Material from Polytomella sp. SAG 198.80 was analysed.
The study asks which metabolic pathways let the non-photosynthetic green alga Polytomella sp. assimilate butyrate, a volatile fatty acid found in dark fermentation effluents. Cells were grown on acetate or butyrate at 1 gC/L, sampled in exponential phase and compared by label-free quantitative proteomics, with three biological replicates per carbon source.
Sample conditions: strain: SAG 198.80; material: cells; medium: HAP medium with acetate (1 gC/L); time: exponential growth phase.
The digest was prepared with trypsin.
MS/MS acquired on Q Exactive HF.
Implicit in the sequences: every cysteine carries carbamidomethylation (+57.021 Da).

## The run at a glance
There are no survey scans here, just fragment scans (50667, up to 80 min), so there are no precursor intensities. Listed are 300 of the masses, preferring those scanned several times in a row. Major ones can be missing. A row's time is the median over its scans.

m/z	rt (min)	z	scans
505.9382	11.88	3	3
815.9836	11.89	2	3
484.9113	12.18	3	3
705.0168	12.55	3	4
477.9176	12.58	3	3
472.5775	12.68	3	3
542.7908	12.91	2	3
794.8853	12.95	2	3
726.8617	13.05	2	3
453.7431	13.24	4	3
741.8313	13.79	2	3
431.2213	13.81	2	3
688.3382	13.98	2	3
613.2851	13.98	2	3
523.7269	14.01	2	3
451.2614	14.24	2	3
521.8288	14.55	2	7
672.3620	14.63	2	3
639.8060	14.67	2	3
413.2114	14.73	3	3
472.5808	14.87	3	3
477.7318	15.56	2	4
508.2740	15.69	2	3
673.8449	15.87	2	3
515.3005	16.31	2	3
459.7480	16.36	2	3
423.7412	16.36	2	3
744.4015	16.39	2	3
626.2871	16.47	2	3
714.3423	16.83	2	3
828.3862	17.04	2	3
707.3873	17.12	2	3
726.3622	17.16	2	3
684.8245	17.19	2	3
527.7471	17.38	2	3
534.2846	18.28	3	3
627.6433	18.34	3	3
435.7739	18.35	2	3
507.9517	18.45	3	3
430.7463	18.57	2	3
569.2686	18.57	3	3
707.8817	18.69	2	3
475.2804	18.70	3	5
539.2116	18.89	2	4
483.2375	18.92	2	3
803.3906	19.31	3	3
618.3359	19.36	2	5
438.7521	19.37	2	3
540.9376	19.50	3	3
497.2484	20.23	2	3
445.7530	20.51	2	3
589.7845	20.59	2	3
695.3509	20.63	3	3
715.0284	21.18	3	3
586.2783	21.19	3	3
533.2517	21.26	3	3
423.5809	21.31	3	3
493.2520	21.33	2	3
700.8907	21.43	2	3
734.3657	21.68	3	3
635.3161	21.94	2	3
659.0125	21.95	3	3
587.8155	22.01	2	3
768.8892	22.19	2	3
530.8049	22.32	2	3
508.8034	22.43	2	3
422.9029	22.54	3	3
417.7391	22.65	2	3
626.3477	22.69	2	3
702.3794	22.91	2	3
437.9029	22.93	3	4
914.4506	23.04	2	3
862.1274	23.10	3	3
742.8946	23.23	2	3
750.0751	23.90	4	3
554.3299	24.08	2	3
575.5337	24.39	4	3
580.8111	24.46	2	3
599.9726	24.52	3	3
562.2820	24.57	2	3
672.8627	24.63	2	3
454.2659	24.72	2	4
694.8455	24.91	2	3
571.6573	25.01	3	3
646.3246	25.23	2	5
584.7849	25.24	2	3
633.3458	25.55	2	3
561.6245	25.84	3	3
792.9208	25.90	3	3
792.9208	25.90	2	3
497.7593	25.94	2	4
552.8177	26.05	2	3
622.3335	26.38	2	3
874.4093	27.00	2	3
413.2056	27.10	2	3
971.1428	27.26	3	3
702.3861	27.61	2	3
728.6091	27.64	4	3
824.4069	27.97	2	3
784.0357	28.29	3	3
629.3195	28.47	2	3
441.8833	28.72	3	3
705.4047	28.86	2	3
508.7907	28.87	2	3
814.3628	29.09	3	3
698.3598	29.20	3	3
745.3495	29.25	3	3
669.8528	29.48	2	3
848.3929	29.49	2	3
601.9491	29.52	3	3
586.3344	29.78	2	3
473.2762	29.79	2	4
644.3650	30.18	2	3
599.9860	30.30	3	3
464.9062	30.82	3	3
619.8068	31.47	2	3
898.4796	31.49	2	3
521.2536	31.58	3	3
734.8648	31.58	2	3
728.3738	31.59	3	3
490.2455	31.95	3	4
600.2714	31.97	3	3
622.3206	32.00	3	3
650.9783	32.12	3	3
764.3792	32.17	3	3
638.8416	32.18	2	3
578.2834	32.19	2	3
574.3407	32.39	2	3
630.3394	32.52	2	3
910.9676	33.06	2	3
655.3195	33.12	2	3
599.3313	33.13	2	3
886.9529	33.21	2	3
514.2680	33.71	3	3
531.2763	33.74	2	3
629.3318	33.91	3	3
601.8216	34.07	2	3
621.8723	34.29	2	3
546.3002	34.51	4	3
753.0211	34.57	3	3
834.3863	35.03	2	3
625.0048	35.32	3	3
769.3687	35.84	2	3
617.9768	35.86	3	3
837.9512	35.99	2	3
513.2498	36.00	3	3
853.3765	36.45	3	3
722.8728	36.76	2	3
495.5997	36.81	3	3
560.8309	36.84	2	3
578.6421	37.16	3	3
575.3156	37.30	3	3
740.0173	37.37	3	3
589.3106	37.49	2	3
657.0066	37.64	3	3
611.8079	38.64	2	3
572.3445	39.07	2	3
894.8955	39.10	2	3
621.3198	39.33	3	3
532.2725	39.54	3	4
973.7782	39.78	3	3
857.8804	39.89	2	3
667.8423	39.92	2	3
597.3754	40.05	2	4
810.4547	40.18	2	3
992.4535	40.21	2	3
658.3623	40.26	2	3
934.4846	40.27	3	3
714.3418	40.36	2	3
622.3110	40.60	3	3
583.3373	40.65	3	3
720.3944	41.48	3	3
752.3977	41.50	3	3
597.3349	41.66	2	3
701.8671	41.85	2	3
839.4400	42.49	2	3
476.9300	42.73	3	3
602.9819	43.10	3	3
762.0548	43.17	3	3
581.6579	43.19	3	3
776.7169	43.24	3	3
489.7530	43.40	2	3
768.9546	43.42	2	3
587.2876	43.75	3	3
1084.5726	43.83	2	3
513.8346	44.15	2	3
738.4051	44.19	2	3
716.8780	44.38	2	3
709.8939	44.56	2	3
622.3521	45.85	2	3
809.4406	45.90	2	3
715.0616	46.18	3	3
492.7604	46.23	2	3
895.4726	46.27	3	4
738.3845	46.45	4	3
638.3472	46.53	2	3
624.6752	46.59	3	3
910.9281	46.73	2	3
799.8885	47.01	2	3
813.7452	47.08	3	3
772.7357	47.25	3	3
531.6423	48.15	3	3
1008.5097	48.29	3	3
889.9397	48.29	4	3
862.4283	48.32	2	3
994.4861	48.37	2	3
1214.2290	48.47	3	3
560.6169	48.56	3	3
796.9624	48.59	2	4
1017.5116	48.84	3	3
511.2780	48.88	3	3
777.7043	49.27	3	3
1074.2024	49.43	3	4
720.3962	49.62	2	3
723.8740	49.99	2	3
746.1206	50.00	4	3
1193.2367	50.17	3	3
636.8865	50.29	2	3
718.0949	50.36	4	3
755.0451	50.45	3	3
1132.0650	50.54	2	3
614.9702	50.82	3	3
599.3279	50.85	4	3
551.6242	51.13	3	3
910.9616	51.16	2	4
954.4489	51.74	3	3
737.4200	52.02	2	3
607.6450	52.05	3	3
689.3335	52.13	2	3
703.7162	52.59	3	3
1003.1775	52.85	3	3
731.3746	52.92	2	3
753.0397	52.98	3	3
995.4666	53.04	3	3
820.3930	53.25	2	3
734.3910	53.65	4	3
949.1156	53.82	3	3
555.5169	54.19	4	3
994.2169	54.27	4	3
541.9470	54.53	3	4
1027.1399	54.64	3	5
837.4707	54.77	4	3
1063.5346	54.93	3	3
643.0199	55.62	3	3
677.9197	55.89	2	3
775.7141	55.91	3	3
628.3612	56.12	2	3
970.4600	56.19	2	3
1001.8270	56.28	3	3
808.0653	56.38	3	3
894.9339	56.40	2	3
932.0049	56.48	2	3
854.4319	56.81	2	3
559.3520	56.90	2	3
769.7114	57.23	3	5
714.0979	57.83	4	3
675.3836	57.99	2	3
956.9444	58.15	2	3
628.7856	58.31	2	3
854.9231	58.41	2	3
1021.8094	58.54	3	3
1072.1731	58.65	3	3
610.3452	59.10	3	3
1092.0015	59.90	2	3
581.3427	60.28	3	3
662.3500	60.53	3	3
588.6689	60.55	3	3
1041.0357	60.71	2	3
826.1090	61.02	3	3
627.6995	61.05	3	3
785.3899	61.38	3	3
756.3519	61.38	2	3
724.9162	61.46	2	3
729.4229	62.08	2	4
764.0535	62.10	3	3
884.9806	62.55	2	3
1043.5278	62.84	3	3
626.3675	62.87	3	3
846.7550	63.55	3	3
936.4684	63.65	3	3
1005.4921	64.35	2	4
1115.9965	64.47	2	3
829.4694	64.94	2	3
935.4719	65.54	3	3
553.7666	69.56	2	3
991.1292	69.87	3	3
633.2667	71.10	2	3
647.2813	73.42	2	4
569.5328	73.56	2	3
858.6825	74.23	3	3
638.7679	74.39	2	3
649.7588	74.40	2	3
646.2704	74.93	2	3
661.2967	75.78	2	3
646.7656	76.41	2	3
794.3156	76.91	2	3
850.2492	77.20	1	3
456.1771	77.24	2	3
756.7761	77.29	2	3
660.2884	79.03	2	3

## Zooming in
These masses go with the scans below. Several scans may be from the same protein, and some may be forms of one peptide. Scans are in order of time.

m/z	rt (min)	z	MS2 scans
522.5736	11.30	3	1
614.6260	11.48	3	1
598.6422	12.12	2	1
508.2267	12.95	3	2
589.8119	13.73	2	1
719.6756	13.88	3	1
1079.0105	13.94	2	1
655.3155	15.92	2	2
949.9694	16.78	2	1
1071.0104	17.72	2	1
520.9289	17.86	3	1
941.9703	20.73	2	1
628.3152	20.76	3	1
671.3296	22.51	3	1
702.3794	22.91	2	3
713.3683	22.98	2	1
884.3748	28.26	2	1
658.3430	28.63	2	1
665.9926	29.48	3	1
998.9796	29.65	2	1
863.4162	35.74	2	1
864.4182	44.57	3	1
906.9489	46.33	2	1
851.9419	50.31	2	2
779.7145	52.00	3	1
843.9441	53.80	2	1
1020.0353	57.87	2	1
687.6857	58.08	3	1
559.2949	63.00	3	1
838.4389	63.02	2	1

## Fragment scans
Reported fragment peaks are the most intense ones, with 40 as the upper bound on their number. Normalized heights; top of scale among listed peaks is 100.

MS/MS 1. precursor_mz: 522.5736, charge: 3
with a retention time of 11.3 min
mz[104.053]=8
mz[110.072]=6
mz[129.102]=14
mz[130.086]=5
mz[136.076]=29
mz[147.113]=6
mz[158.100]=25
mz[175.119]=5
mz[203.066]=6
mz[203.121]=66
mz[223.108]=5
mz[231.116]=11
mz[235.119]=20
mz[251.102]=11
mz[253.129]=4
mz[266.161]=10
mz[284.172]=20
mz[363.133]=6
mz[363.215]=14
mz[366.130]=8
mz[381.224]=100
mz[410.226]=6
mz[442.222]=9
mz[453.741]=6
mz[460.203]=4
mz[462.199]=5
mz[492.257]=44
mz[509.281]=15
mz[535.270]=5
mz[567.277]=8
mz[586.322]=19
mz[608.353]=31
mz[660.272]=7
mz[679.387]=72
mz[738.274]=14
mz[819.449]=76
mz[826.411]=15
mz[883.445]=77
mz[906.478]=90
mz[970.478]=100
Leading candidate: MVSDYSGM[+15.9949]AVQPHK
How sure: confident, 99%
Not ruled out: none in contention
Identified fragments:
m/z 104.053: M immonium
m/z 110.072: H immonium
m/z 129.102: y(1)-H2O
m/z 130.086: y(1)-NH3
m/z 136.076: Y immonium
m/z 147.113: y(1)
m/z 203.066: int(SD)
m/z 203.121: a(2)
m/z 223.108: int(YS-CO)
m/z 231.116: b(2)
m/z 235.119: int(PH)
m/z 251.102: int(YS)
m/z 266.161: y(2)-H2O
m/z 284.172: y(2)
m/z 363.133: int(SGM[+15.9949]A)
m/z 363.215: y(3)-H2O
m/z 366.130: int(SDY)
m/z 381.224: y(3)
m/z 410.226: y(8)-CH4SO++
m/z 442.222: y(8)++
m/z 492.257: y(4)-NH3
m/z 509.281: y(4)
m/z 567.277: y(10)++
m/z 608.353: y(5)
m/z 679.387: y(6)
m/z 819.449: y(8)-CH4SO
m/z 883.445: y(8)
m/z 906.478: y(9)-CH4SO
m/z 970.478: y(9)

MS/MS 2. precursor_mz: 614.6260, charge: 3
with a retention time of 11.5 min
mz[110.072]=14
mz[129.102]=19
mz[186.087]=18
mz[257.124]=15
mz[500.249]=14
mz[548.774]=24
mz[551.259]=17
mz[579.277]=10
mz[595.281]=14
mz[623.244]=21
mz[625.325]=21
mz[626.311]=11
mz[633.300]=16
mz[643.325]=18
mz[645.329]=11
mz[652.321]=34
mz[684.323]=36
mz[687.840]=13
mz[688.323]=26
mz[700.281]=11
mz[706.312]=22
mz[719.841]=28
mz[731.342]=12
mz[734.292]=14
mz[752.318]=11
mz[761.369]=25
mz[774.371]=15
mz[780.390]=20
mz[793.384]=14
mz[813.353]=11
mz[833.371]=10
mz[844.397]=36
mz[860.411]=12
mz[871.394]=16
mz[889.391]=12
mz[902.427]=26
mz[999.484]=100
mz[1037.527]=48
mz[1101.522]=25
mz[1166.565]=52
Leading candidate: ANAFAHESGIHQDGM[+15.9949]LK
How sure: probable, 90%
Not ruled out: none in contention
Identified fragments:
m/z 110.072: H immonium
m/z 129.102: y(1)-H2O
m/z 186.087: b(2)
m/z 257.124: b(3)
m/z 579.277: y(5)
m/z 652.321: y(12)-CH4SO++
m/z 684.323: y(12)++
m/z 687.840: y(13)-CH4SO++
m/z 719.841: y(13)++
m/z 844.397: y(7)

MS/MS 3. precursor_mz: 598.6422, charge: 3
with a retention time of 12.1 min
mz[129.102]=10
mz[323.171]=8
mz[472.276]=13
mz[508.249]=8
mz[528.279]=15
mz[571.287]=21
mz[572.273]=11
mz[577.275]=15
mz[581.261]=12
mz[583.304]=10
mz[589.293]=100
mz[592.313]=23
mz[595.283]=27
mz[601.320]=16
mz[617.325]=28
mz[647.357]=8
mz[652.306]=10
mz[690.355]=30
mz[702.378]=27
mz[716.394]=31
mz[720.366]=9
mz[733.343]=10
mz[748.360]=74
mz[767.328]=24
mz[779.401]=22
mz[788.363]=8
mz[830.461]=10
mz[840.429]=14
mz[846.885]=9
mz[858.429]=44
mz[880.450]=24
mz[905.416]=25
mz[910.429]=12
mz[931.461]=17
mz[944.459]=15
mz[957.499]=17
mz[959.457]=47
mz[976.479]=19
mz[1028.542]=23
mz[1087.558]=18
Leading candidate: AIHDASIANGQVDVQQK
How sure: probable, 90%
Not ruled out: none in contention
Identified fragments:
m/z 129.102: y(1)-H2O
m/z 508.249: b(5)
m/z 577.275: b(6)-H2O
m/z 589.293: b(12)++
m/z 595.283: b(6)
m/z 617.325: y(5)
m/z 690.355: b(7)-H2O
m/z 716.394: y(6)
m/z 779.401: b(8)

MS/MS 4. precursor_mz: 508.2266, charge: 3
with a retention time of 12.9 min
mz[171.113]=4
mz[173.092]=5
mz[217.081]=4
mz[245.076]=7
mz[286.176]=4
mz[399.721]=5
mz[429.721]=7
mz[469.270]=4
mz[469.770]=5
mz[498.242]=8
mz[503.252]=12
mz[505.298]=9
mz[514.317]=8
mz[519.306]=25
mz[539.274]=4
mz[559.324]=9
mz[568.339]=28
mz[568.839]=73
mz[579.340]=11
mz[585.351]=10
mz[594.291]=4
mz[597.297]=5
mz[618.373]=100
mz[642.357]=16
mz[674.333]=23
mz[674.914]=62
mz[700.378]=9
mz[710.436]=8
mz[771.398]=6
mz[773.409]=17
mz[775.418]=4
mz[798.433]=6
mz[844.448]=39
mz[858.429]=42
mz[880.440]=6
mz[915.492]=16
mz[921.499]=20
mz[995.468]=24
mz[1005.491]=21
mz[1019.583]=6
Leading candidate: DSDEAFSEHSTLGK
How sure: probable, 90%
Not ruled out: none in contention
Identified fragments:
m/z 429.721: y(8)++
m/z 503.252: y(9)++
m/z 505.298: y(5)
m/z 594.291: y(11)-H2O++
m/z 642.357: y(6)
m/z 771.398: y(7)
m/z 858.429: y(8)
m/z 1005.491: y(9)

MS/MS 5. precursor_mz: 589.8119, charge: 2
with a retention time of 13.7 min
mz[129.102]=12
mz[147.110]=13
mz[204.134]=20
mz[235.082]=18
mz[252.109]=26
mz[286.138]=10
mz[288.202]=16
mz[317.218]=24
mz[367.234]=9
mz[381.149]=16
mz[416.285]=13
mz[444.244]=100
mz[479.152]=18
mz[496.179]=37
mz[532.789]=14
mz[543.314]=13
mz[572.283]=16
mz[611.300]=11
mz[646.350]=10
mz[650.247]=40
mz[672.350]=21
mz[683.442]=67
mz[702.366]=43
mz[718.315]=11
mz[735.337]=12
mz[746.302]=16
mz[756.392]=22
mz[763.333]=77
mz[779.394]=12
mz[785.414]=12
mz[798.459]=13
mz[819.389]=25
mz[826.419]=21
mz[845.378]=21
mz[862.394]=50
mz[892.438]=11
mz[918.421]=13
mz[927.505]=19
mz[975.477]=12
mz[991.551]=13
Leading candidate: NHEDPGIVLGK
How sure: confident, 99%
Not ruled out: none in contention
Identified fragments:
m/z 129.102: y(1)-H2O
m/z 147.110: y(1)
m/z 204.134: y(2)
m/z 235.082: b(2)-NH3
m/z 252.109: b(2)
m/z 317.218: y(3)
m/z 367.234: int(PGIV)
m/z 381.149: b(3)
m/z 416.285: y(4)
m/z 479.152: b(4)-NH3
m/z 496.179: b(4)
m/z 532.789: y(10)++
m/z 650.247: b(6)
m/z 683.442: y(7)
m/z 735.337: a(7)
m/z 746.302: b(7)-NH3
m/z 763.333: b(7)
m/z 798.459: y(8)
m/z 845.378: b(8)-NH3
m/z 862.394: b(8)
m/z 927.505: y(9)
m/z 975.477: b(9)

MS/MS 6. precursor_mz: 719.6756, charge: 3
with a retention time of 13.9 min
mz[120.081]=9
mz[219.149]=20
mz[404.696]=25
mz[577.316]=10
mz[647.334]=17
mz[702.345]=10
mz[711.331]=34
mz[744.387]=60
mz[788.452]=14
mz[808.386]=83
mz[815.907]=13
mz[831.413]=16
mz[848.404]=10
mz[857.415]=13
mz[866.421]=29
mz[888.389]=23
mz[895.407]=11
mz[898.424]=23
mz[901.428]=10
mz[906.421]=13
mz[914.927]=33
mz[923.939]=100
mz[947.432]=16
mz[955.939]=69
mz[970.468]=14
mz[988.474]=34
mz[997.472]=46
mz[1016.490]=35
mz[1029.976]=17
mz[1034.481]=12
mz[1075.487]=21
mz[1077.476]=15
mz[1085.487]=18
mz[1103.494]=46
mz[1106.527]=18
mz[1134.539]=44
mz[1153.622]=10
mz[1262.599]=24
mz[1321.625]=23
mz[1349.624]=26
Leading candidate: VFDTTLRDGEQSPGATM[+15.9949]TSK
How sure: probable, 90%
Not ruled out: none in contention
Identified fragments:
m/z 120.081: F immonium
m/z 219.149: a(2)
m/z 404.696: y(8)++
m/z 647.334: y(7)-CH4SO
m/z 711.331: y(7)
m/z 744.387: y(8)-CH4SO
m/z 808.386: y(8)
m/z 831.413: y(9)-CH4SO
m/z 866.421: y(17)-CH4SO++
m/z 895.407: y(9)
m/z 898.424: y(17)++
m/z 923.939: y(18)-CH4SO++
m/z 947.432: y(18)-NH3++
m/z 955.939: y(18)++
m/z 988.474: b(9)-NH3
m/z 1134.539: b(10)
m/z 1262.599: b(11)
m/z 1321.625: a(12)
m/z 1349.624: b(12)

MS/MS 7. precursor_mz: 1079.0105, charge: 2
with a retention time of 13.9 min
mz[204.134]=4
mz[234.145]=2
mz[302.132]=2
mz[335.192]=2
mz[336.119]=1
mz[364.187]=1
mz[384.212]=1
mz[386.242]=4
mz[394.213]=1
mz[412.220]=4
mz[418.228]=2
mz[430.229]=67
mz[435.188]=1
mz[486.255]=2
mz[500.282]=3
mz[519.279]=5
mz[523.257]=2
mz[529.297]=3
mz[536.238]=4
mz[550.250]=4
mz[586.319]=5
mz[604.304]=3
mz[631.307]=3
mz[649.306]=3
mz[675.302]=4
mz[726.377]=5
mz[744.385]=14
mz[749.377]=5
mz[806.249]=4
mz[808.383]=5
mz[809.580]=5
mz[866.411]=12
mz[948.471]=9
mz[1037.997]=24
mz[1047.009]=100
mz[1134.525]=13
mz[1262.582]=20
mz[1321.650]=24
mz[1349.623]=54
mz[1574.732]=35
Same neutral mass as scan 6, in a different charge state and at about the same time. Recurring here: scan 6's b(10), b(11), b(12) and y(8).
Leading candidate: VFDTTLRDGEQSPGATM[+15.9949]TSK
How sure: probable, 90%
Not ruled out: none in contention
Identified fragments:
m/z 234.145: y(2)
m/z 335.192: y(3)
m/z 336.119: int(M[+15.9949]TS)
m/z 418.228: y(4)-CH4SO
m/z 675.302: b(12)++
m/z 744.385: y(8)-CH4SO
m/z 808.383: y(8)
m/z 948.471: b(8)
m/z 1047.009: precursor-CH4SO++
m/z 1134.525: b(10)
m/z 1262.582: b(11)
m/z 1349.623: b(12)
m/z 1574.732: b(15)

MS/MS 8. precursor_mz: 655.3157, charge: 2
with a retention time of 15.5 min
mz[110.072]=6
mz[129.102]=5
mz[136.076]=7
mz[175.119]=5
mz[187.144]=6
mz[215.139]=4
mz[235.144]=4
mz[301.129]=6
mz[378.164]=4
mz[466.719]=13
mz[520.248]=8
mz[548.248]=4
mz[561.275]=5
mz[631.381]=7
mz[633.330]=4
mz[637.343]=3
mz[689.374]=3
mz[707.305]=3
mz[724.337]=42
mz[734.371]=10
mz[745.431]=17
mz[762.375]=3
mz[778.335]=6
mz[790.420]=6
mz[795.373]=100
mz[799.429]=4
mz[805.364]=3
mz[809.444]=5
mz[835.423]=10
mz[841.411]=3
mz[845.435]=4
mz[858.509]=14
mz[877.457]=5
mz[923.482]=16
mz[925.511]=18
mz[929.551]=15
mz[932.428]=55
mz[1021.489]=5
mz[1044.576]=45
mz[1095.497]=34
Leading candidate: SSGGGSSTWASVAR
How sure: likely, 80%
Not ruled out: none in contention
Identified fragments:
m/z 175.119: y(1)
m/z 689.374: y(6)
m/z 790.420: y(7)
m/z 877.457: y(8)

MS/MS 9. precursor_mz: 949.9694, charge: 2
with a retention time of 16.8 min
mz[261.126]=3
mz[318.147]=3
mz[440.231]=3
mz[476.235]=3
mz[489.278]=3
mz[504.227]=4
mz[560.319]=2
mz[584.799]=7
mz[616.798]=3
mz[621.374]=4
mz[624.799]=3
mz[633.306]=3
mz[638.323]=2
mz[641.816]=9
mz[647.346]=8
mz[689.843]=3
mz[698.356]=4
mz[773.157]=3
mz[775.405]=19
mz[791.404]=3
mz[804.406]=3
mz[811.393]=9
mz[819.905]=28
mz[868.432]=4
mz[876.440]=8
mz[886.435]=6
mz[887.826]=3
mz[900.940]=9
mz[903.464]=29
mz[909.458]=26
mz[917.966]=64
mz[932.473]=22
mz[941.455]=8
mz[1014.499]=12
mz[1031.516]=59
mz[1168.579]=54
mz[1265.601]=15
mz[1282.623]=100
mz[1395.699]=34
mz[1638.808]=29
Leading candidate: M[+15.9949]IGWLNHQQQSAATAAR
How sure: confident, 99%
Not ruled out: none in contention
Identified fragments:
m/z 261.126: b(2)
m/z 318.147: b(3)
m/z 440.231: b(4)-CH4SO
m/z 476.235: a(4)
m/z 489.278: y(5)
m/z 504.227: b(4)
m/z 560.319: y(6)
m/z 584.799: y(11)++
m/z 633.306: y(12)-NH3++
m/z 641.816: y(12)++
m/z 647.346: y(7)
m/z 689.843: y(13)-NH3++
m/z 698.356: y(13)++
m/z 775.405: y(8)
m/z 791.404: y(14)++
m/z 811.393: y(15)-NH3++
m/z 819.905: y(15)++
m/z 876.440: y(16)++
m/z 886.435: y(9)-NH3
m/z 903.464: y(9)
m/z 917.966: precursor-CH4SO++
m/z 932.473: b(8)-CH4SO
m/z 941.455: precursor-NH3++
m/z 1014.499: y(10)-NH3
m/z 1031.516: y(10)
m/z 1168.579: y(11)
m/z 1265.601: y(12)-NH3
m/z 1282.623: y(12)
m/z 1395.699: y(13)
m/z 1638.808: y(15)

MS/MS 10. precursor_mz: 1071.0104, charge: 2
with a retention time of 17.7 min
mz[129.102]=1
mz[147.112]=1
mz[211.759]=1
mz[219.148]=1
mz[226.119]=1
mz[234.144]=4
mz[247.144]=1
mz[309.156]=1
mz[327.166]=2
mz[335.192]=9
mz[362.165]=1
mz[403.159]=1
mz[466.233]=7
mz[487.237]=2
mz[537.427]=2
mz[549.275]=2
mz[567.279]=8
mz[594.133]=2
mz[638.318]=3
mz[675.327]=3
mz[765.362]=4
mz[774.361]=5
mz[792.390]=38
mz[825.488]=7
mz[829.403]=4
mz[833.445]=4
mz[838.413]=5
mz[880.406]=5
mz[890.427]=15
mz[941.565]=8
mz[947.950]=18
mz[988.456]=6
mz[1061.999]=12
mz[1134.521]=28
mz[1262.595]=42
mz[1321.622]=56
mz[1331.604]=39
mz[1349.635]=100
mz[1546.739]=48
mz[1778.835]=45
Compared with scan 6, the neutral mass is about 16.00 Da lighter. Recurring here: that scan's b(11) and b(12). Moved by the same mass, divided by the ion's charge: that scan's y(8) to 792.390, y(17)++ to 890.427, y(18)++ to 947.950.
Leading candidate: VFDTTLRDGEQSPGATMTSK
How sure: confident, 99%
Not ruled out: none in contention
Identified fragments:
m/z 129.102: y(1)-H2O
m/z 147.112: y(1)
m/z 219.148: a(2)
m/z 226.119: int(PGA)
m/z 234.144: y(2)
m/z 247.144: b(2)
m/z 327.166: int(PGAT)
m/z 335.192: y(3)
m/z 362.165: b(3)
m/z 466.233: y(4)
m/z 549.275: y(5)-H2O
m/z 567.279: y(5)
m/z 638.318: y(6)
m/z 675.327: b(12)++
m/z 792.390: y(8)
m/z 829.403: b(16)-H2O++
m/z 833.445: b(7)
m/z 890.427: y(17)++
m/z 947.950: y(18)++
m/z 988.456: b(9)-NH3
m/z 1061.999: precursor-H2O++
m/z 1262.595: b(11)
m/z 1331.604: b(12)-H2O
m/z 1349.635: b(12)

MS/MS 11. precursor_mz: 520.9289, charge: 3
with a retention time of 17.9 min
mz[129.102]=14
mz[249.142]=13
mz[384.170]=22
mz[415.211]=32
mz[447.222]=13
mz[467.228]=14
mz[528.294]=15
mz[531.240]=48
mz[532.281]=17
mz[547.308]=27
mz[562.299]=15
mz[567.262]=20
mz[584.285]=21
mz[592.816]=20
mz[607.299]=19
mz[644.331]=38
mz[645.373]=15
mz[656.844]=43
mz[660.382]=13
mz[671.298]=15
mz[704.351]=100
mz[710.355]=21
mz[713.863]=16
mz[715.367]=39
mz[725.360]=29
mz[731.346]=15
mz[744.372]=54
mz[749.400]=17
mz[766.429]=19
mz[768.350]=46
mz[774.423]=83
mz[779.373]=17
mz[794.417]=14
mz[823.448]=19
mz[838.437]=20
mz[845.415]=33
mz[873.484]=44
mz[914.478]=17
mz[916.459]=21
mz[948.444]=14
Leading candidate: VHM[+15.9949]FLATSEIHMK at M+1
How sure: confident, 98%
Not ruled out: none in contention
Identified fragments:
m/z 129.102: y(1)-H2O
m/z 384.170: b(3)
m/z 415.211: y(3)
m/z 467.228: int(SEIH)
m/z 528.294: y(4)
m/z 531.240: b(4)
m/z 644.331: b(5)
m/z 715.367: b(6)
m/z 744.372: y(6)
m/z 845.415: y(7)
m/z 916.459: y(8)

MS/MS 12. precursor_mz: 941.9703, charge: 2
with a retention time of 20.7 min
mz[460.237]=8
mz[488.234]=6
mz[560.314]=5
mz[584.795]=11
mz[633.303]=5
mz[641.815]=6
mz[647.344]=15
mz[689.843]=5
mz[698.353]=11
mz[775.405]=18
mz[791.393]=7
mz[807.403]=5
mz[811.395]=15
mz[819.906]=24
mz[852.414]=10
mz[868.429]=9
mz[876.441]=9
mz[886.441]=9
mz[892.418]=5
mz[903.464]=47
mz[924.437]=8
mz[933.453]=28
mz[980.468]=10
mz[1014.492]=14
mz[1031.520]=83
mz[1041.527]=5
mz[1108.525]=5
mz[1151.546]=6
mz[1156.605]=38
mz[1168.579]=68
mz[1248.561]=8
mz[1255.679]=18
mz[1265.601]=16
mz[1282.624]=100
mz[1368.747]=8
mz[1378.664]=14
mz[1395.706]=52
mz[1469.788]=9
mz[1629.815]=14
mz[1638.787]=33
Compared with scan 9, this peptide measures about 16.00 Da lighter. Shared peaks include that scan's y(12), y(12)++, y(13), y(13)++, y(14)++, y(15), y(15)++ and y(16)++. Shifted by that mass: scan 9's b(4) to 488.234.
Leading candidate: MIGWLNHQQQSAATAAR
How sure: confident, 99%
Not ruled out: none in contention
Identified fragments:
m/z 460.237: a(4)
m/z 488.234: b(4)
m/z 560.314: y(6)
m/z 584.795: y(11)++
m/z 633.303: y(12)-NH3++
m/z 641.815: y(12)++
m/z 647.344: y(7)
m/z 689.843: y(13)-NH3++
m/z 698.353: y(13)++
m/z 775.405: y(8)
m/z 791.393: y(14)++
m/z 811.395: y(15)-NH3++
m/z 819.906: y(15)++
m/z 852.414: b(7)
m/z 876.441: y(16)++
m/z 886.441: y(9)-NH3
m/z 903.464: y(9)
m/z 933.453: precursor-NH3++
m/z 980.468: b(8)
m/z 1014.492: y(10)-NH3
m/z 1031.520: y(10)
m/z 1108.525: b(9)
m/z 1151.546: y(11)-NH3
m/z 1168.579: y(11)
m/z 1265.601: y(12)-NH3
m/z 1282.624: y(12)
m/z 1378.664: y(13)-NH3
m/z 1395.706: y(13)
m/z 1638.787: y(15)

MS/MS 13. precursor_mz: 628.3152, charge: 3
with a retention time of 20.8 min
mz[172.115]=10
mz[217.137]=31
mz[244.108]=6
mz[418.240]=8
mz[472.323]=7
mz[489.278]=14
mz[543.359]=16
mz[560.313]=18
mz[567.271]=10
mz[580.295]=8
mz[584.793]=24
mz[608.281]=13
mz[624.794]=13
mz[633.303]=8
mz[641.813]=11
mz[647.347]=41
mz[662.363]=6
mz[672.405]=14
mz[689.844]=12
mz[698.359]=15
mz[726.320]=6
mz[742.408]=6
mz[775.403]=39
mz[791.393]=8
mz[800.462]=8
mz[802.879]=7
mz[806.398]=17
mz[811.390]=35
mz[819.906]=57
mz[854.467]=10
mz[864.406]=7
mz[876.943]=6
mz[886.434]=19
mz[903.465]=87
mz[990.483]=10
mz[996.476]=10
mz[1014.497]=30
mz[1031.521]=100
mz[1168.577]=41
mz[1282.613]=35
The same neutral mass as scan 12, in a different charge state and at about the same time. Recurring here: scan 12's y(10), y(11), y(11)++, y(12), y(12)++, y(13)++, y(14)++ and y(15)++.
Leading candidate: MIGWLNHQQQSAATAAR
How sure: confident, 99%
Not ruled out: none in contention
Identified fragments:
m/z 217.137: a(2)
m/z 244.108: int(GW)
m/z 418.240: y(4)
m/z 489.278: y(5)
m/z 560.313: y(6)
m/z 584.793: y(11)++
m/z 633.303: y(12)-NH3++
m/z 641.813: y(12)++
m/z 647.347: y(7)
m/z 689.844: y(13)-NH3++
m/z 698.359: y(13)++
m/z 775.403: y(8)
m/z 791.393: y(14)++
m/z 811.390: y(15)-NH3++
m/z 819.906: y(15)++
m/z 886.434: y(9)-NH3
m/z 903.465: y(9)
m/z 1014.497: y(10)-NH3
m/z 1031.521: y(10)
m/z 1168.577: y(11)
m/z 1282.613: y(12)

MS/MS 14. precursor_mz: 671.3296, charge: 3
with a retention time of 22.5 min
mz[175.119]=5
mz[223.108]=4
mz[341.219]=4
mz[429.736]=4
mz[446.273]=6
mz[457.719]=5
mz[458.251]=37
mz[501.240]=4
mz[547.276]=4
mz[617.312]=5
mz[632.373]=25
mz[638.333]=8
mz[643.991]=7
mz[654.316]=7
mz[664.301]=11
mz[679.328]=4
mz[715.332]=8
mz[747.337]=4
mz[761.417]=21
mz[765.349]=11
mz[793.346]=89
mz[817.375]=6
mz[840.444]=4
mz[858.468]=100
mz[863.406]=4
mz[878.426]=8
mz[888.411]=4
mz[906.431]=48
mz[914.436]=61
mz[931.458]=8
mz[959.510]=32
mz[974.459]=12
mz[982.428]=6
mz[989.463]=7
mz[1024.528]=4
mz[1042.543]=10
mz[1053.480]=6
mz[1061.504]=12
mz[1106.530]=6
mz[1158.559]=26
Leading candidate: NRETYEIM[+15.9949]TPESVGLTR
How sure: confident, 99%
Not ruled out: none in contention
Identified fragments:
m/z 175.119: y(1)
m/z 429.736: y(8)++
m/z 446.273: y(4)
m/z 501.240: b(4)
m/z 632.373: y(6)
m/z 664.301: b(5)
m/z 761.417: y(7)
m/z 765.349: a(6)
m/z 793.346: b(6)
m/z 840.444: y(8)-H2O
m/z 858.468: y(8)
m/z 888.411: b(7)-H2O
m/z 906.431: b(7)
m/z 959.510: y(9)
m/z 989.463: b(8)-CH4SO
m/z 1053.480: b(8)
m/z 1106.530: y(10)

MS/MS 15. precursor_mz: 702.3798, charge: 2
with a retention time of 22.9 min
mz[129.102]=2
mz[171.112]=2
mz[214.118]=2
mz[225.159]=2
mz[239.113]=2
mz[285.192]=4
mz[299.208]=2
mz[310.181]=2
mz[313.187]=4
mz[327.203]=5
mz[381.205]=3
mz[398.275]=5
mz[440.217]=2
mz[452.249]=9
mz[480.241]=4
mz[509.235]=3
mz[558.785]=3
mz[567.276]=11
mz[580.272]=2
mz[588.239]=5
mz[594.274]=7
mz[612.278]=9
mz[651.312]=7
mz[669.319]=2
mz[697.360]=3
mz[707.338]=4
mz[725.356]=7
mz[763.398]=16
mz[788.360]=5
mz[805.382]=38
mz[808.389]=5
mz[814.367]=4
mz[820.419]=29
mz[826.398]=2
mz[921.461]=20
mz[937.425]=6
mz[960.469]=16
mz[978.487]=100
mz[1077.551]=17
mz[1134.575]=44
Leading candidate: IGVGVGTGPVDAAYK
How sure: confident, 99%
Not ruled out: none in contention
Identified fragments:
m/z 129.102: y(1)-H2O
m/z 171.112: b(2)
m/z 214.118: int(GVG)
m/z 299.208: a(4)
m/z 313.187: int(GVGV)
m/z 327.203: b(4)
m/z 452.249: y(4)
m/z 558.785: y(12)-H2O++
m/z 567.276: y(5)
m/z 763.398: y(7)
m/z 820.419: y(8)
m/z 921.461: y(9)
m/z 960.469: y(10)-H2O
m/z 978.487: y(10)
m/z 1077.551: y(11)
m/z 1134.575: y(12)
Probable co-eluting peptide: THASASGLTENLDPNNFDAK [z=3] - b(2) 239.113, y(4) 480.241, b(8) 725.356, y(7) 805.382, b(9) 826.398

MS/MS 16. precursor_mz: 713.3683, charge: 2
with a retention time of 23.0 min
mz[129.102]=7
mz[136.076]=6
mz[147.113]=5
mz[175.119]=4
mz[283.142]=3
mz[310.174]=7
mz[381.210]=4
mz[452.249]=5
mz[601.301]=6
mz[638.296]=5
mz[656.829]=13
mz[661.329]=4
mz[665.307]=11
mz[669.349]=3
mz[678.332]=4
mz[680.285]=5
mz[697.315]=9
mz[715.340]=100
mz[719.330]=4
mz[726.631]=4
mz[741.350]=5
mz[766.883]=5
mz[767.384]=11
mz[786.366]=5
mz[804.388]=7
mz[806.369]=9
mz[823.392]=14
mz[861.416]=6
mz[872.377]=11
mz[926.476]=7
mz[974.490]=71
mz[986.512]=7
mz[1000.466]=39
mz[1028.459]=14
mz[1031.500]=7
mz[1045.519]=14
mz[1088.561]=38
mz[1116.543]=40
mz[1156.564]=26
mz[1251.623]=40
Compared with scan 15, the neutral mass is about 21.98 Da heavier. The peaks in common include scan 15's y(4). Moved by the same mass: scan 15's y(10) to 1000.466, y(12) to 1156.564.
Leading candidate: IGVGVGTGPVDAAYK with a sodium ion in place of a proton (+21.982 Da); the site is not settled
How sure: probable, 90%
Not ruled out: none in contention
Identified fragments:
m/z 129.102: y(1)-H2O
m/z 136.076: Y immonium
m/z 147.113: y(1)
m/z 310.174: y(2)
m/z 381.210: y(3)
m/z 452.249: y(4)
m/z 656.829: y(14)++
m/z 974.490: b(11)
m/z 1000.466: y(10)
m/z 1045.519: b(12)
m/z 1156.564: y(12)

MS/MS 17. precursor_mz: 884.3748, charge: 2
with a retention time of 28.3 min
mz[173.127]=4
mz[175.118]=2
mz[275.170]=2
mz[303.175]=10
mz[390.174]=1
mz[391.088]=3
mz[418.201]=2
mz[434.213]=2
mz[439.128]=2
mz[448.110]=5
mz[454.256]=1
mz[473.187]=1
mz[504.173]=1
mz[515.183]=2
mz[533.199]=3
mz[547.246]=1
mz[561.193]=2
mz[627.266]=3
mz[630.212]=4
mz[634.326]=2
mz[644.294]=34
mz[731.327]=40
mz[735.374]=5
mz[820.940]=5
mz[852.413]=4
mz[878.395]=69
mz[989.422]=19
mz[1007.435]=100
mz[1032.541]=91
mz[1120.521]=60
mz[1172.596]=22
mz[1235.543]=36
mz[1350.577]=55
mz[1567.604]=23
Leading candidate: SLGCN[+0.9840]DIEFSPEDAGR
How sure: confident, 99%
Not ruled out: none in contention
Identified fragments:
m/z 173.127: a(2)
m/z 175.118: y(1)
m/z 303.175: y(3)
m/z 391.088: int(CN[+0.9840]D)
m/z 418.201: y(4)
m/z 448.110: int(GCN[+0.9840]D)
m/z 473.187: int(N[+0.9840]DIE)
m/z 504.173: int(CN[+0.9840]DI)
m/z 515.183: b(5)-H2O
m/z 533.199: b(5)
m/z 547.246: y(5)
m/z 627.266: y(6)-NH3
m/z 630.212: b(6)-H2O
m/z 644.294: y(6)
m/z 731.327: y(7)
m/z 878.395: y(8)
m/z 989.422: y(9)-H2O
m/z 1007.435: y(9)
m/z 1120.521: y(10)
m/z 1235.543: y(11)
m/z 1350.577: y(12)

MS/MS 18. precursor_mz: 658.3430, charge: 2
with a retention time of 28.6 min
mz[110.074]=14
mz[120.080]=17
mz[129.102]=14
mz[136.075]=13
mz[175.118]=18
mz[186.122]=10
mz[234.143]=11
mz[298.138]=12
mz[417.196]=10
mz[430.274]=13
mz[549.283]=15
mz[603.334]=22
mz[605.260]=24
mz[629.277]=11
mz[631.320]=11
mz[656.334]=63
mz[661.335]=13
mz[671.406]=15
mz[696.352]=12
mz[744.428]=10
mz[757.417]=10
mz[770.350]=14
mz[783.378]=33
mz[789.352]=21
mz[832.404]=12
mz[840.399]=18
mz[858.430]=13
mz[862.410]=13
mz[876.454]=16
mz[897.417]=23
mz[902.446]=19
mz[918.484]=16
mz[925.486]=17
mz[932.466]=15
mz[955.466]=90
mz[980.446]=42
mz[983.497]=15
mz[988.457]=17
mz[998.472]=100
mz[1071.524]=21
Leading candidate: no peptide assigned

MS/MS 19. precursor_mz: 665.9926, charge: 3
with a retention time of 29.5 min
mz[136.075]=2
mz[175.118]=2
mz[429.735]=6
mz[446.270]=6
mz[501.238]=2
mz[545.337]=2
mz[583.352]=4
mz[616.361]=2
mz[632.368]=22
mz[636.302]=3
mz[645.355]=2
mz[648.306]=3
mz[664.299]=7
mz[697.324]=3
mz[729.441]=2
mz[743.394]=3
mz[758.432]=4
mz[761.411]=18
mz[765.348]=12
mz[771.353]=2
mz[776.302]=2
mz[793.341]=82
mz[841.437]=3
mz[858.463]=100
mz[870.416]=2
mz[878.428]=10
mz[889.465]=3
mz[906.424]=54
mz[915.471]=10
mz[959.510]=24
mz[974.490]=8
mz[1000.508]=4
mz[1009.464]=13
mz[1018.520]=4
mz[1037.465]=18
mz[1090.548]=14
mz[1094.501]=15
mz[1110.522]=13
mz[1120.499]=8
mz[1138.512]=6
Compared with scan 14, the neutral mass is about 16.01 Da lighter. The peaks in common include scan 14's b(7), y(1), y(4), y(6), y(7), y(8), y(8)++ and y(9). Shifted by that mass: scan 14's b(8) to 1037.465.
Leading candidate: NRETYEIMTPESVGLTR
How sure: confident, 99%
Not ruled out: none in contention
Identified fragments:
m/z 136.075: Y immonium
m/z 175.118: y(1)
m/z 429.735: y(8)++
m/z 446.270: y(4)
m/z 501.238: b(4)
m/z 545.337: y(5)
m/z 632.368: y(6)
m/z 636.302: a(5)
m/z 664.299: b(5)
m/z 743.394: y(7)-H2O
m/z 761.411: y(7)
m/z 765.348: a(6)
m/z 793.341: b(6)
m/z 841.437: y(8)-NH3
m/z 858.463: y(8)
m/z 878.428: a(7)
m/z 906.424: b(7)
m/z 959.510: y(9)
m/z 1009.464: a(8)
m/z 1037.465: b(8)
m/z 1090.548: y(10)
m/z 1110.522: a(9)
m/z 1120.499: b(9)-H2O
m/z 1138.512: b(9)

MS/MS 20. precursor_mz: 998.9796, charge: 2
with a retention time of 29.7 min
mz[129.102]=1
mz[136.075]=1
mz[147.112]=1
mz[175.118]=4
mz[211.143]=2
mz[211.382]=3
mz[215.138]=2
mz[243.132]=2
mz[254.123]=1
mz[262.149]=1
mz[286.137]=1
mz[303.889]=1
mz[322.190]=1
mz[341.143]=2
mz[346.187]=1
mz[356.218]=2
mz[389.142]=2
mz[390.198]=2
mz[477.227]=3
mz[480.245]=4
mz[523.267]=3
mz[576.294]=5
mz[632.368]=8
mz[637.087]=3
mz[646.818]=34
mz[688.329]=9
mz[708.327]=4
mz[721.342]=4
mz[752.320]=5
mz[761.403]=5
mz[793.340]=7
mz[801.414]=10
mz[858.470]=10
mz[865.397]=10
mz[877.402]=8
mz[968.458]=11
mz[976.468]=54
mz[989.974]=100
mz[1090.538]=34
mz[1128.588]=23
Leading candidate: NRETYEIMTPESVGLTR at M+1
How sure: likely, 70%
Not ruled out: none in contention
Identified fragments:
m/z 136.075: Y immonium
m/z 175.118: y(1)
m/z 215.138: int(LT)
m/z 243.132: int(EI)
m/z 254.123: b(2)-NH3
m/z 632.368: y(6)
m/z 761.403: y(7)
m/z 793.340: b(6)
m/z 858.470: y(8)
m/z 989.974: precursor-NH3++
m/z 1090.538: y(10)

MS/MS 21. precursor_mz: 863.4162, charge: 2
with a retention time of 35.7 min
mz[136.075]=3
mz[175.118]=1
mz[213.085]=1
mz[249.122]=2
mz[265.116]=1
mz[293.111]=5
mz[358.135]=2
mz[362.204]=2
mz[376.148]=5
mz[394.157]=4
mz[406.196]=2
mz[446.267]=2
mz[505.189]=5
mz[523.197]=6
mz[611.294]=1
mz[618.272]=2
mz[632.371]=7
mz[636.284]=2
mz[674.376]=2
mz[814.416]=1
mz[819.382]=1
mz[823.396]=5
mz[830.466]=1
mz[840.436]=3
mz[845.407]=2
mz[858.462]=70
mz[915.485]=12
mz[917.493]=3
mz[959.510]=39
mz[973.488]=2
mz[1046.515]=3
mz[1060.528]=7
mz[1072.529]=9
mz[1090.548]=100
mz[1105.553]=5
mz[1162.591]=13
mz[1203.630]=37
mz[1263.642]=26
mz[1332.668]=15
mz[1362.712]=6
Compared with scan 19, the neutral mass is about 270.14 Da lighter. The peaks in common include that scan's y(1), y(4), y(6), y(8), y(9) and y(10). Moved by the same mass: scan 19's b(5) to 394.157 (b(3) here), b(6) to 523.197 (b(4) here), b(7) to 636.284 (b(5) here).
Leading candidate: ETYEIMTPESVGLTR
How sure: confident, 99%
Not ruled out: none in contention
Identified fragments:
m/z 136.075: Y immonium
m/z 175.118: y(1)
m/z 213.085: b(2)-H2O
m/z 265.116: int(TY)
m/z 293.111: int(YE)
m/z 376.148: b(3)-H2O
m/z 394.157: b(3)
m/z 406.196: int(YEI)
m/z 446.267: y(4)
m/z 505.189: b(4)-H2O
m/z 523.197: b(4)
m/z 618.272: b(5)-H2O
m/z 632.371: y(6)
m/z 636.284: b(5)
m/z 858.462: y(8)
m/z 959.510: y(9)
m/z 1072.529: y(10)-H2O
m/z 1090.548: y(10)
m/z 1203.630: y(11)
m/z 1332.668: y(12)

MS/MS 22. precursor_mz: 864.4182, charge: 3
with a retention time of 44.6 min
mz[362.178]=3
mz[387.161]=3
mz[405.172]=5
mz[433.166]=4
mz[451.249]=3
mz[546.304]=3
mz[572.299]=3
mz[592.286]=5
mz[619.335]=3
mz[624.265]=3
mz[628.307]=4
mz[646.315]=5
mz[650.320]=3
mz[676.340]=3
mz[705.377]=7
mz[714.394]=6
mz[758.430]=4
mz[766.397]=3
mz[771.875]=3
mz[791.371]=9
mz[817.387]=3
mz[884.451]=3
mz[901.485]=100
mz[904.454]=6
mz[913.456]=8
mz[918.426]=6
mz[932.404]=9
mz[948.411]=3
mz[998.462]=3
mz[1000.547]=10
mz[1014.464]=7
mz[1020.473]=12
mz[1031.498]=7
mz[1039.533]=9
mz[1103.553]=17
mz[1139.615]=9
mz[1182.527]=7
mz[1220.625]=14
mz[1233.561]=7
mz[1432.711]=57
Leading candidate: NIAM[+15.9949]TVGNDVQPDGYVPVICGLSR
How sure: probable, 90%
Not ruled out: none in contention
Identified fragments:
m/z 433.166: int(PDGY)
m/z 451.249: y(8)++
m/z 592.286: y(5)
m/z 628.307: b(6)-H2O
m/z 646.315: b(6)
m/z 705.377: y(6)
m/z 771.875: y(14)-H2O++
m/z 817.387: b(8)
m/z 884.451: y(8)-NH3
m/z 901.485: y(8)
m/z 932.404: b(9)
m/z 1000.547: y(9)
m/z 1014.464: b(10)-NH3
m/z 1031.498: b(10)
m/z 1220.625: y(11)
m/z 1432.711: y(13)

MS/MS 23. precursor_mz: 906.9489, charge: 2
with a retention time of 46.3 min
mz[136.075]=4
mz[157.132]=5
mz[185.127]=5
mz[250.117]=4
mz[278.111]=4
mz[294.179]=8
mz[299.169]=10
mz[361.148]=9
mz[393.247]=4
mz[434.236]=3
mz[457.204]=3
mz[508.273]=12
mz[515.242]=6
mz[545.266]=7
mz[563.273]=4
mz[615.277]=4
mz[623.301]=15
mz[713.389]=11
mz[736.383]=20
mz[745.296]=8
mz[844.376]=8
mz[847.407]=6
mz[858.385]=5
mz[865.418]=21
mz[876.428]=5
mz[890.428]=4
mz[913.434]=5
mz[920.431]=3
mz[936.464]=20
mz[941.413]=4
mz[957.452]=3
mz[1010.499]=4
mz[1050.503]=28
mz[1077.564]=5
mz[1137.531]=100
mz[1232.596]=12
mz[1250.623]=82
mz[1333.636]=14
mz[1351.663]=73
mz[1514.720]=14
Leading candidate: ALNYTLSNAELDDVFK
How sure: confident, 99%
Not ruled out: none in contention
Identified fragments:
m/z 136.075: Y immonium
m/z 157.132: a(2)
m/z 185.127: b(2)
m/z 250.117: int(NY-CO)
m/z 278.111: int(NY)
m/z 294.179: y(2)
m/z 299.169: b(3)
m/z 393.247: y(3)
m/z 508.273: y(4)
m/z 545.266: b(5)-H2O
m/z 563.273: b(5)
m/z 623.301: y(5)
m/z 736.383: y(6)
m/z 847.407: y(7)-H2O
m/z 865.418: y(7)
m/z 936.464: y(8)
m/z 1050.503: y(9)
m/z 1137.531: y(10)
m/z 1232.596: y(11)-H2O
m/z 1250.623: y(11)
m/z 1351.663: y(12)
m/z 1514.720: y(13)

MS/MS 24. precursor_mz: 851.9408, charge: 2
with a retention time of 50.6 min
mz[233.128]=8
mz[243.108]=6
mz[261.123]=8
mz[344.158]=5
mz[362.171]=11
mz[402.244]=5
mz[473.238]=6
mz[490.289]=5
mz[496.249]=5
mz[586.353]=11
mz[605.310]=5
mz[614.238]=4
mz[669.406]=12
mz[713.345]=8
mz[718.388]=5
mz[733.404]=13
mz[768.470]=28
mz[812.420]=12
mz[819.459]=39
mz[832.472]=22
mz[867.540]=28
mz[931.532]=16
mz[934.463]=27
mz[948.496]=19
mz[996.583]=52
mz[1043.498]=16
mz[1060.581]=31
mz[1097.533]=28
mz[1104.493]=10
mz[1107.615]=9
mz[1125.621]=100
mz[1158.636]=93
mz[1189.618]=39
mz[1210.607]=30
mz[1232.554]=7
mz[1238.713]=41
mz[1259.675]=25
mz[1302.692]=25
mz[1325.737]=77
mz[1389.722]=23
Leading candidate: AGNASLEEVVM[+15.9949]AINLR
How sure: confident, 99%
Not ruled out: none in contention
Identified fragments:
m/z 243.108: b(3)
m/z 402.244: y(3)
m/z 496.249: b(6)-H2O
m/z 669.406: y(6)-CH4SO
m/z 733.404: y(6)
m/z 768.470: y(7)-CH4SO
m/z 832.472: y(7)
m/z 867.540: y(8)-CH4SO
m/z 931.532: y(8)
m/z 996.583: y(9)-CH4SO
m/z 1060.581: y(9)
m/z 1125.621: y(10)-CH4SO
m/z 1189.618: y(10)
m/z 1238.713: y(11)-CH4SO
m/z 1302.692: y(11)
m/z 1325.737: y(12)-CH4SO
m/z 1389.722: y(12)
Probable co-eluting peptide: LAPYTPIEPFEVLSK [z=2] - y(7) 819.459, y(8) 948.496, y(10) 1158.636, y(11) 1259.675

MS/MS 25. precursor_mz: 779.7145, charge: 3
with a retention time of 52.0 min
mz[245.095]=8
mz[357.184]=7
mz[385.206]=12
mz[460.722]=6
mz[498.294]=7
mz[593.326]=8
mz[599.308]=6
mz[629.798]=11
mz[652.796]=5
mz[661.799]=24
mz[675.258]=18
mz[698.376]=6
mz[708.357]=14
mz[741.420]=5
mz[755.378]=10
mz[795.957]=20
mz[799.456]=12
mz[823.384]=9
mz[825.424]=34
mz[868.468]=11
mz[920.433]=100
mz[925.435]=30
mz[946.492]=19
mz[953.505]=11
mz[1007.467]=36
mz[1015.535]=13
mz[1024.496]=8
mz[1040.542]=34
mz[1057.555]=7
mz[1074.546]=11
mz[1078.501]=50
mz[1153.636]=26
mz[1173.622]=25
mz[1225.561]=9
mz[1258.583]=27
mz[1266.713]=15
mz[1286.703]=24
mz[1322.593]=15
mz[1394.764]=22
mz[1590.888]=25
Leading candidate: LGVDIIEAGFPM[+15.9949]ASPDDFEAVK
How sure: confident, 99%
Not ruled out: none in contention
Identified fragments:
m/z 245.095: int(PM[+15.9949])
m/z 385.206: b(4)
m/z 460.722: y(8)++
m/z 498.294: b(5)
m/z 593.326: y(5)
m/z 629.798: y(12)-CH4SO++
m/z 652.796: y(12)-H2O++
m/z 661.799: y(12)++
m/z 675.258: int(PDDFEA)
m/z 708.357: y(6)
m/z 823.384: y(7)
m/z 868.468: b(9)
m/z 920.433: y(8)
m/z 1007.467: y(9)
m/z 1015.535: b(10)
m/z 1078.501: y(10)
m/z 1322.593: y(12)

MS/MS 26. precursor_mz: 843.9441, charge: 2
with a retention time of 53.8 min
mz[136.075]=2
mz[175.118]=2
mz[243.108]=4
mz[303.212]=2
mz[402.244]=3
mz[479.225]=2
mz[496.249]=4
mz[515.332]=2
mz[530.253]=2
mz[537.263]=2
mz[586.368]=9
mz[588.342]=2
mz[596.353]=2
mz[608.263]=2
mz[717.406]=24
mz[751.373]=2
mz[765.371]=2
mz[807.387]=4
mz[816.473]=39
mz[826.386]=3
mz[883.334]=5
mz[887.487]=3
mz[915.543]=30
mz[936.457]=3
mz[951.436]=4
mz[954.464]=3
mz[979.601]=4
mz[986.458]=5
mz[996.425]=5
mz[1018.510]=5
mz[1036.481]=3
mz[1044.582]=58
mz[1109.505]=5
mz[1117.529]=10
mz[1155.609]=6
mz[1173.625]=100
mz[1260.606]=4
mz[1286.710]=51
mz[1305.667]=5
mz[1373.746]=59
Compared with scan 24, the neutral mass is about 15.99 Da lighter. Recurring here: that scan's b(3) and y(3). Moved by the same mass: scan 24's y(6) to 717.406, y(7) to 816.473, y(8) to 915.543, y(9) to 1044.582, y(10) to 1173.625.
Leading candidate: AGNASLEEVVMAINLR
How sure: confident, 99%
Not ruled out: none in contention
Identified fragments:
m/z 175.118: y(1)
m/z 243.108: b(3)
m/z 402.244: y(3)
m/z 496.249: b(6)-H2O
m/z 515.332: y(4)
m/z 586.368: y(5)
m/z 717.406: y(6)
m/z 816.473: y(7)
m/z 915.543: y(8)
m/z 1044.582: y(9)
m/z 1155.609: y(10)-H2O
m/z 1173.625: y(10)
m/z 1286.710: y(11)
m/z 1373.746: y(12)

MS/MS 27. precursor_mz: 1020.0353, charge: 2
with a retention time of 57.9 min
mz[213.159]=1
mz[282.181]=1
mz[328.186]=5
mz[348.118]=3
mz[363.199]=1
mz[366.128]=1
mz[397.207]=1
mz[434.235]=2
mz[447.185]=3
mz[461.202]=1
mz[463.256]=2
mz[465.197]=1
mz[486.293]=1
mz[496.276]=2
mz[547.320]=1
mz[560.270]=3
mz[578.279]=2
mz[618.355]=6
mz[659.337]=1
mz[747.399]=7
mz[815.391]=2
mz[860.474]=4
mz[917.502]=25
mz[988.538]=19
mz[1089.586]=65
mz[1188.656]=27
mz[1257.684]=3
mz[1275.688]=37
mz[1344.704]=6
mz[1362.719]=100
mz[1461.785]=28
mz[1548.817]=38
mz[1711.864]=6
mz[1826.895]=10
Leading candidate: LVDYSVSSVTAGIEALASTR
How sure: confident, 99%
Not ruled out: none in contention
Identified fragments:
m/z 213.159: b(2)
m/z 328.186: b(3)
m/z 348.118: int(DYS-H2O)
m/z 363.199: y(3)
m/z 366.128: int(DYS)
m/z 434.235: y(4)
m/z 465.197: int(VDYS)
m/z 547.320: y(5)
m/z 560.270: b(5)-H2O
m/z 578.279: b(5)
m/z 618.355: y(6)
m/z 659.337: b(6)-H2O
m/z 747.399: y(7)
m/z 860.474: y(8)
m/z 917.502: y(9)
m/z 988.538: y(10)
m/z 1089.586: y(11)
m/z 1188.656: y(12)
m/z 1257.684: y(13)-H2O
m/z 1275.688: y(13)
m/z 1344.704: y(14)-H2O
m/z 1362.719: y(14)
m/z 1461.785: y(15)
m/z 1548.817: y(16)
m/z 1826.895: y(18)

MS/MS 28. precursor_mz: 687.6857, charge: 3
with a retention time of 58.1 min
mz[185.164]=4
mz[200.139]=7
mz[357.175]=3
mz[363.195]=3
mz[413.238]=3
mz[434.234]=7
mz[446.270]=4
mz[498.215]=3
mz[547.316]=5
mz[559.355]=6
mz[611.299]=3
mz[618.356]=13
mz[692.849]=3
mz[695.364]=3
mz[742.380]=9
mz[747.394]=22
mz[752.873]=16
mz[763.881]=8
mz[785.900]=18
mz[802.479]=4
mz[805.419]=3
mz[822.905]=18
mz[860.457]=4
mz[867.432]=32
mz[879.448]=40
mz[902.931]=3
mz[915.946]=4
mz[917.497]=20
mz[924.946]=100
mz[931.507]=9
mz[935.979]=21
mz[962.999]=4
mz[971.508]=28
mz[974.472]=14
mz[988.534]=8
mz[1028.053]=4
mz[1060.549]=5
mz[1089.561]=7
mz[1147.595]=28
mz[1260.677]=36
Leading candidate: unassigned

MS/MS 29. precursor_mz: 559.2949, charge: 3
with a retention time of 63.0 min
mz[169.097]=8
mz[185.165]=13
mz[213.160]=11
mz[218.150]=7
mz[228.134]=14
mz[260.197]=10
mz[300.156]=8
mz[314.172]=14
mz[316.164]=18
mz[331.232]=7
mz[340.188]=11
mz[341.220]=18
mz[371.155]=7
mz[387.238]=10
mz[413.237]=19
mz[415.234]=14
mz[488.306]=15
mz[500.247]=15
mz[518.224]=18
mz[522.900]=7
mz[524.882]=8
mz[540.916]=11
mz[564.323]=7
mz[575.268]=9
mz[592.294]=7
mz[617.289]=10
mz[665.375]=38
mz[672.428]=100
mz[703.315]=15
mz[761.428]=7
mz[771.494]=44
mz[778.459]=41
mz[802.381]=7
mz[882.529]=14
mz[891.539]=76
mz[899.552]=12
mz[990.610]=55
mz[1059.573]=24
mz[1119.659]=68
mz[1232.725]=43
Leading candidate: SDPAFVCQVLAEVIK
How sure: confident, 99%
Not ruled out: none in contention
Identified fragments:
m/z 260.197: y(2)
m/z 300.156: int(AEV)
m/z 314.172: int(LAE)
m/z 316.164: int(PAF)
m/z 341.220: int(QVL)
m/z 371.155: b(4)
m/z 413.237: int(VLAE)
m/z 415.234: int(PAFV)
m/z 488.306: y(4)
m/z 518.224: b(5)
m/z 617.289: b(6)
m/z 672.428: y(6)
m/z 771.494: y(7)
m/z 882.529: y(8)-NH3
m/z 899.552: y(8)
m/z 1059.573: y(9)

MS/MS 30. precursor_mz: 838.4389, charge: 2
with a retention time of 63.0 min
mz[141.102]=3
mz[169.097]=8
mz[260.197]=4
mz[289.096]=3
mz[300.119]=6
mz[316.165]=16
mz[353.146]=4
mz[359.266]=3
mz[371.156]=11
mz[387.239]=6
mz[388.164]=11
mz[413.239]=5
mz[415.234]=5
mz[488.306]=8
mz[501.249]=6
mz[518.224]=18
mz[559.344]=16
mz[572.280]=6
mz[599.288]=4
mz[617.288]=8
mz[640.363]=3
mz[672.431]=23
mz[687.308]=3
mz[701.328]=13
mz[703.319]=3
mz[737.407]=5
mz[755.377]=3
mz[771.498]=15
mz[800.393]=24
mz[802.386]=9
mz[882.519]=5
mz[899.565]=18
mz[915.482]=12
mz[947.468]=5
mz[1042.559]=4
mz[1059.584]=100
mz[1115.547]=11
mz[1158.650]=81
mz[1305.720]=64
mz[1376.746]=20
The same neutral mass as scan 29, at another charge and at about the same time. Shared peaks include that scan's b(5), b(6), y(2), y(4), y(6), y(7), y(8) and y(9).
Leading candidate: SDPAFVCQVLAEVIK
How sure: confident, 99%
Not ruled out: none in contention
Identified fragments:
m/z 141.102: int(PA-CO)
m/z 169.097: int(PA)
m/z 260.197: y(2)
m/z 289.096: int(CQ)
m/z 300.119: b(3)
m/z 316.165: int(PAF)
m/z 353.146: b(4)-H2O
m/z 359.266: y(3)
m/z 371.156: b(4)
m/z 388.164: int(VCQ)
m/z 413.239: int(VLAE)
m/z 415.234: int(PAFV)
m/z 488.306: y(4)
m/z 501.249: int(CQVL)
m/z 518.224: b(5)
m/z 559.344: y(5)
m/z 599.288: b(6)-H2O
m/z 617.288: b(6)
m/z 672.431: y(6)
m/z 703.319: int(PAFVCQ)
m/z 737.407: y(13)++
m/z 771.498: y(7)
m/z 882.519: y(8)-NH3
m/z 899.565: y(8)
m/z 1042.559: y(9)-NH3
m/z 1059.584: y(9)
m/z 1158.650: y(10)
m/z 1305.720: y(11)
m/z 1376.746: y(12)

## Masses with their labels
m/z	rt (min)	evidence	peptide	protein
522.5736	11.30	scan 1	MVSDYSGM[+15.9949]AVQPHK	2-isopropylmalate synthase (A0A7S0VD69)
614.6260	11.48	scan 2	ANAFAHESGIHQDGM[+15.9949]LK	2-isopropylmalate synthase (A0A7S0VD69)
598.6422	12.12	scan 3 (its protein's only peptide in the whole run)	AIHDASIANGQVDVQQK	t-SNARE coiled-coil homology domain-containing protein (A0A7S0UIU0) (rests on one peptide)
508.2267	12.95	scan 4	DSDEAFSEHSTLGK	2-isopropylmalate synthase (A0A7S0VD69)
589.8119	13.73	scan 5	NHEDPGIVLGK	2-isopropylmalate synthase (A0A7S0VD69)
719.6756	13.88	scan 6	VFDTTLRDGEQSPGATM[+15.9949]TSK	2-isopropylmalate synthase (A0A7S0VD69)
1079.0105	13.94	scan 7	VFDTTLRDGEQSPGATM[+15.9949]TSK	2-isopropylmalate synthase (A0A7S0VD69)
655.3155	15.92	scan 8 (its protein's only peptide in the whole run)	SSGGGSSTWASVAR (uncertain)	UBX domain-containing protein (A0A7S0UN96), if the peptide is right (rests on one peptide)
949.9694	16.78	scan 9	M[+15.9949]IGWLNHQQQSAATAAR	2-isopropylmalate synthase (A0A7S0VD69)
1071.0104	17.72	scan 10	VFDTTLRDGEQSPGATMTSK	2-isopropylmalate synthase (A0A7S0VD69)
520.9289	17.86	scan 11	VHM[+15.9949]FLATSEIHMK at M+1	2-isopropylmalate synthase (A0A7S0VD69)
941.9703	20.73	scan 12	MIGWLNHQQQSAATAAR	2-isopropylmalate synthase (A0A7S0VD69)
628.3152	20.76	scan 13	MIGWLNHQQQSAATAAR	2-isopropylmalate synthase (A0A7S0VD69)
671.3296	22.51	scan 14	NRETYEIM[+15.9949]TPESVGLTR	2-isopropylmalate synthase (A0A7S0VD69)
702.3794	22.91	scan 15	IGVGVGTGPVDAAYK	2-isopropylmalate synthase (A0A7S0VD69)
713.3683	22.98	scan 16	IGVGVGTGPVDAAYK with a sodium ion in place of a proton (+21.982 Da); the site is not settled	2-isopropylmalate synthase (A0A7S0VD69)
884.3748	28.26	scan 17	SLGCN[+0.9840]DIEFSPEDAGR	2-isopropylmalate synthase (A0A7S0VD69)
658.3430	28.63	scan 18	unknown	-
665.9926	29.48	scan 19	NRETYEIMTPESVGLTR	2-isopropylmalate synthase (A0A7S0VD69)
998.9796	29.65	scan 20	NRETYEIMTPESVGLTR at M+1 (uncertain)	2-isopropylmalate synthase (A0A7S0VD69), if the peptide is right
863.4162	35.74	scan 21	ETYEIMTPESVGLTR	2-isopropylmalate synthase (A0A7S0VD69)
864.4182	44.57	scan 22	NIAM[+15.9949]TVGNDVQPDGYVPVICGLSR	2-isopropylmalate synthase (A0A7S0VD69)
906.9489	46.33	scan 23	ALNYTLSNAELDDVFK	2-isopropylmalate synthase (A0A7S0VD69)
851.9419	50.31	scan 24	AGNASLEEVVM[+15.9949]AINLR	2-isopropylmalate synthase (A0A7S0VD69)
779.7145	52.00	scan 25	LGVDIIEAGFPM[+15.9949]ASPDDFEAVK	2-isopropylmalate synthase (A0A7S0VD69)
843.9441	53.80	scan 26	AGNASLEEVVMAINLR	2-isopropylmalate synthase (A0A7S0VD69)
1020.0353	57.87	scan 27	LVDYSVSSVTAGIEALASTR	2-isopropylmalate synthase (A0A7S0VD69)
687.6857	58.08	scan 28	unknown	-
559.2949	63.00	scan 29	SDPAFVCQVLAEVIK	2-isopropylmalate synthase (A0A7S0VD69)
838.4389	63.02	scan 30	SDPAFVCQVLAEVIK	2-isopropylmalate synthase (A0A7S0VD69)

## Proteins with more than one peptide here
- Scans 1, 2, 4, 5, 6, 7, 9, 10, 11, 12, 13, 14, 15, 16, 17, 19, 21, 22, 23, 24, 25, 26, 27, 29 and 30: 17 peptides of 2-isopropylmalate synthase (PPAR00522_LOCUS18002, A0A7S0VD69, Polytomella parva). These scans cover residues 60-79, 91-136, 157-169, 192-222, 298-313, 336-349, 354-398, 411-426, 488-502, 514-533, 542-555 and 584-600 of its 606 residues. Scan 20 may belong here too.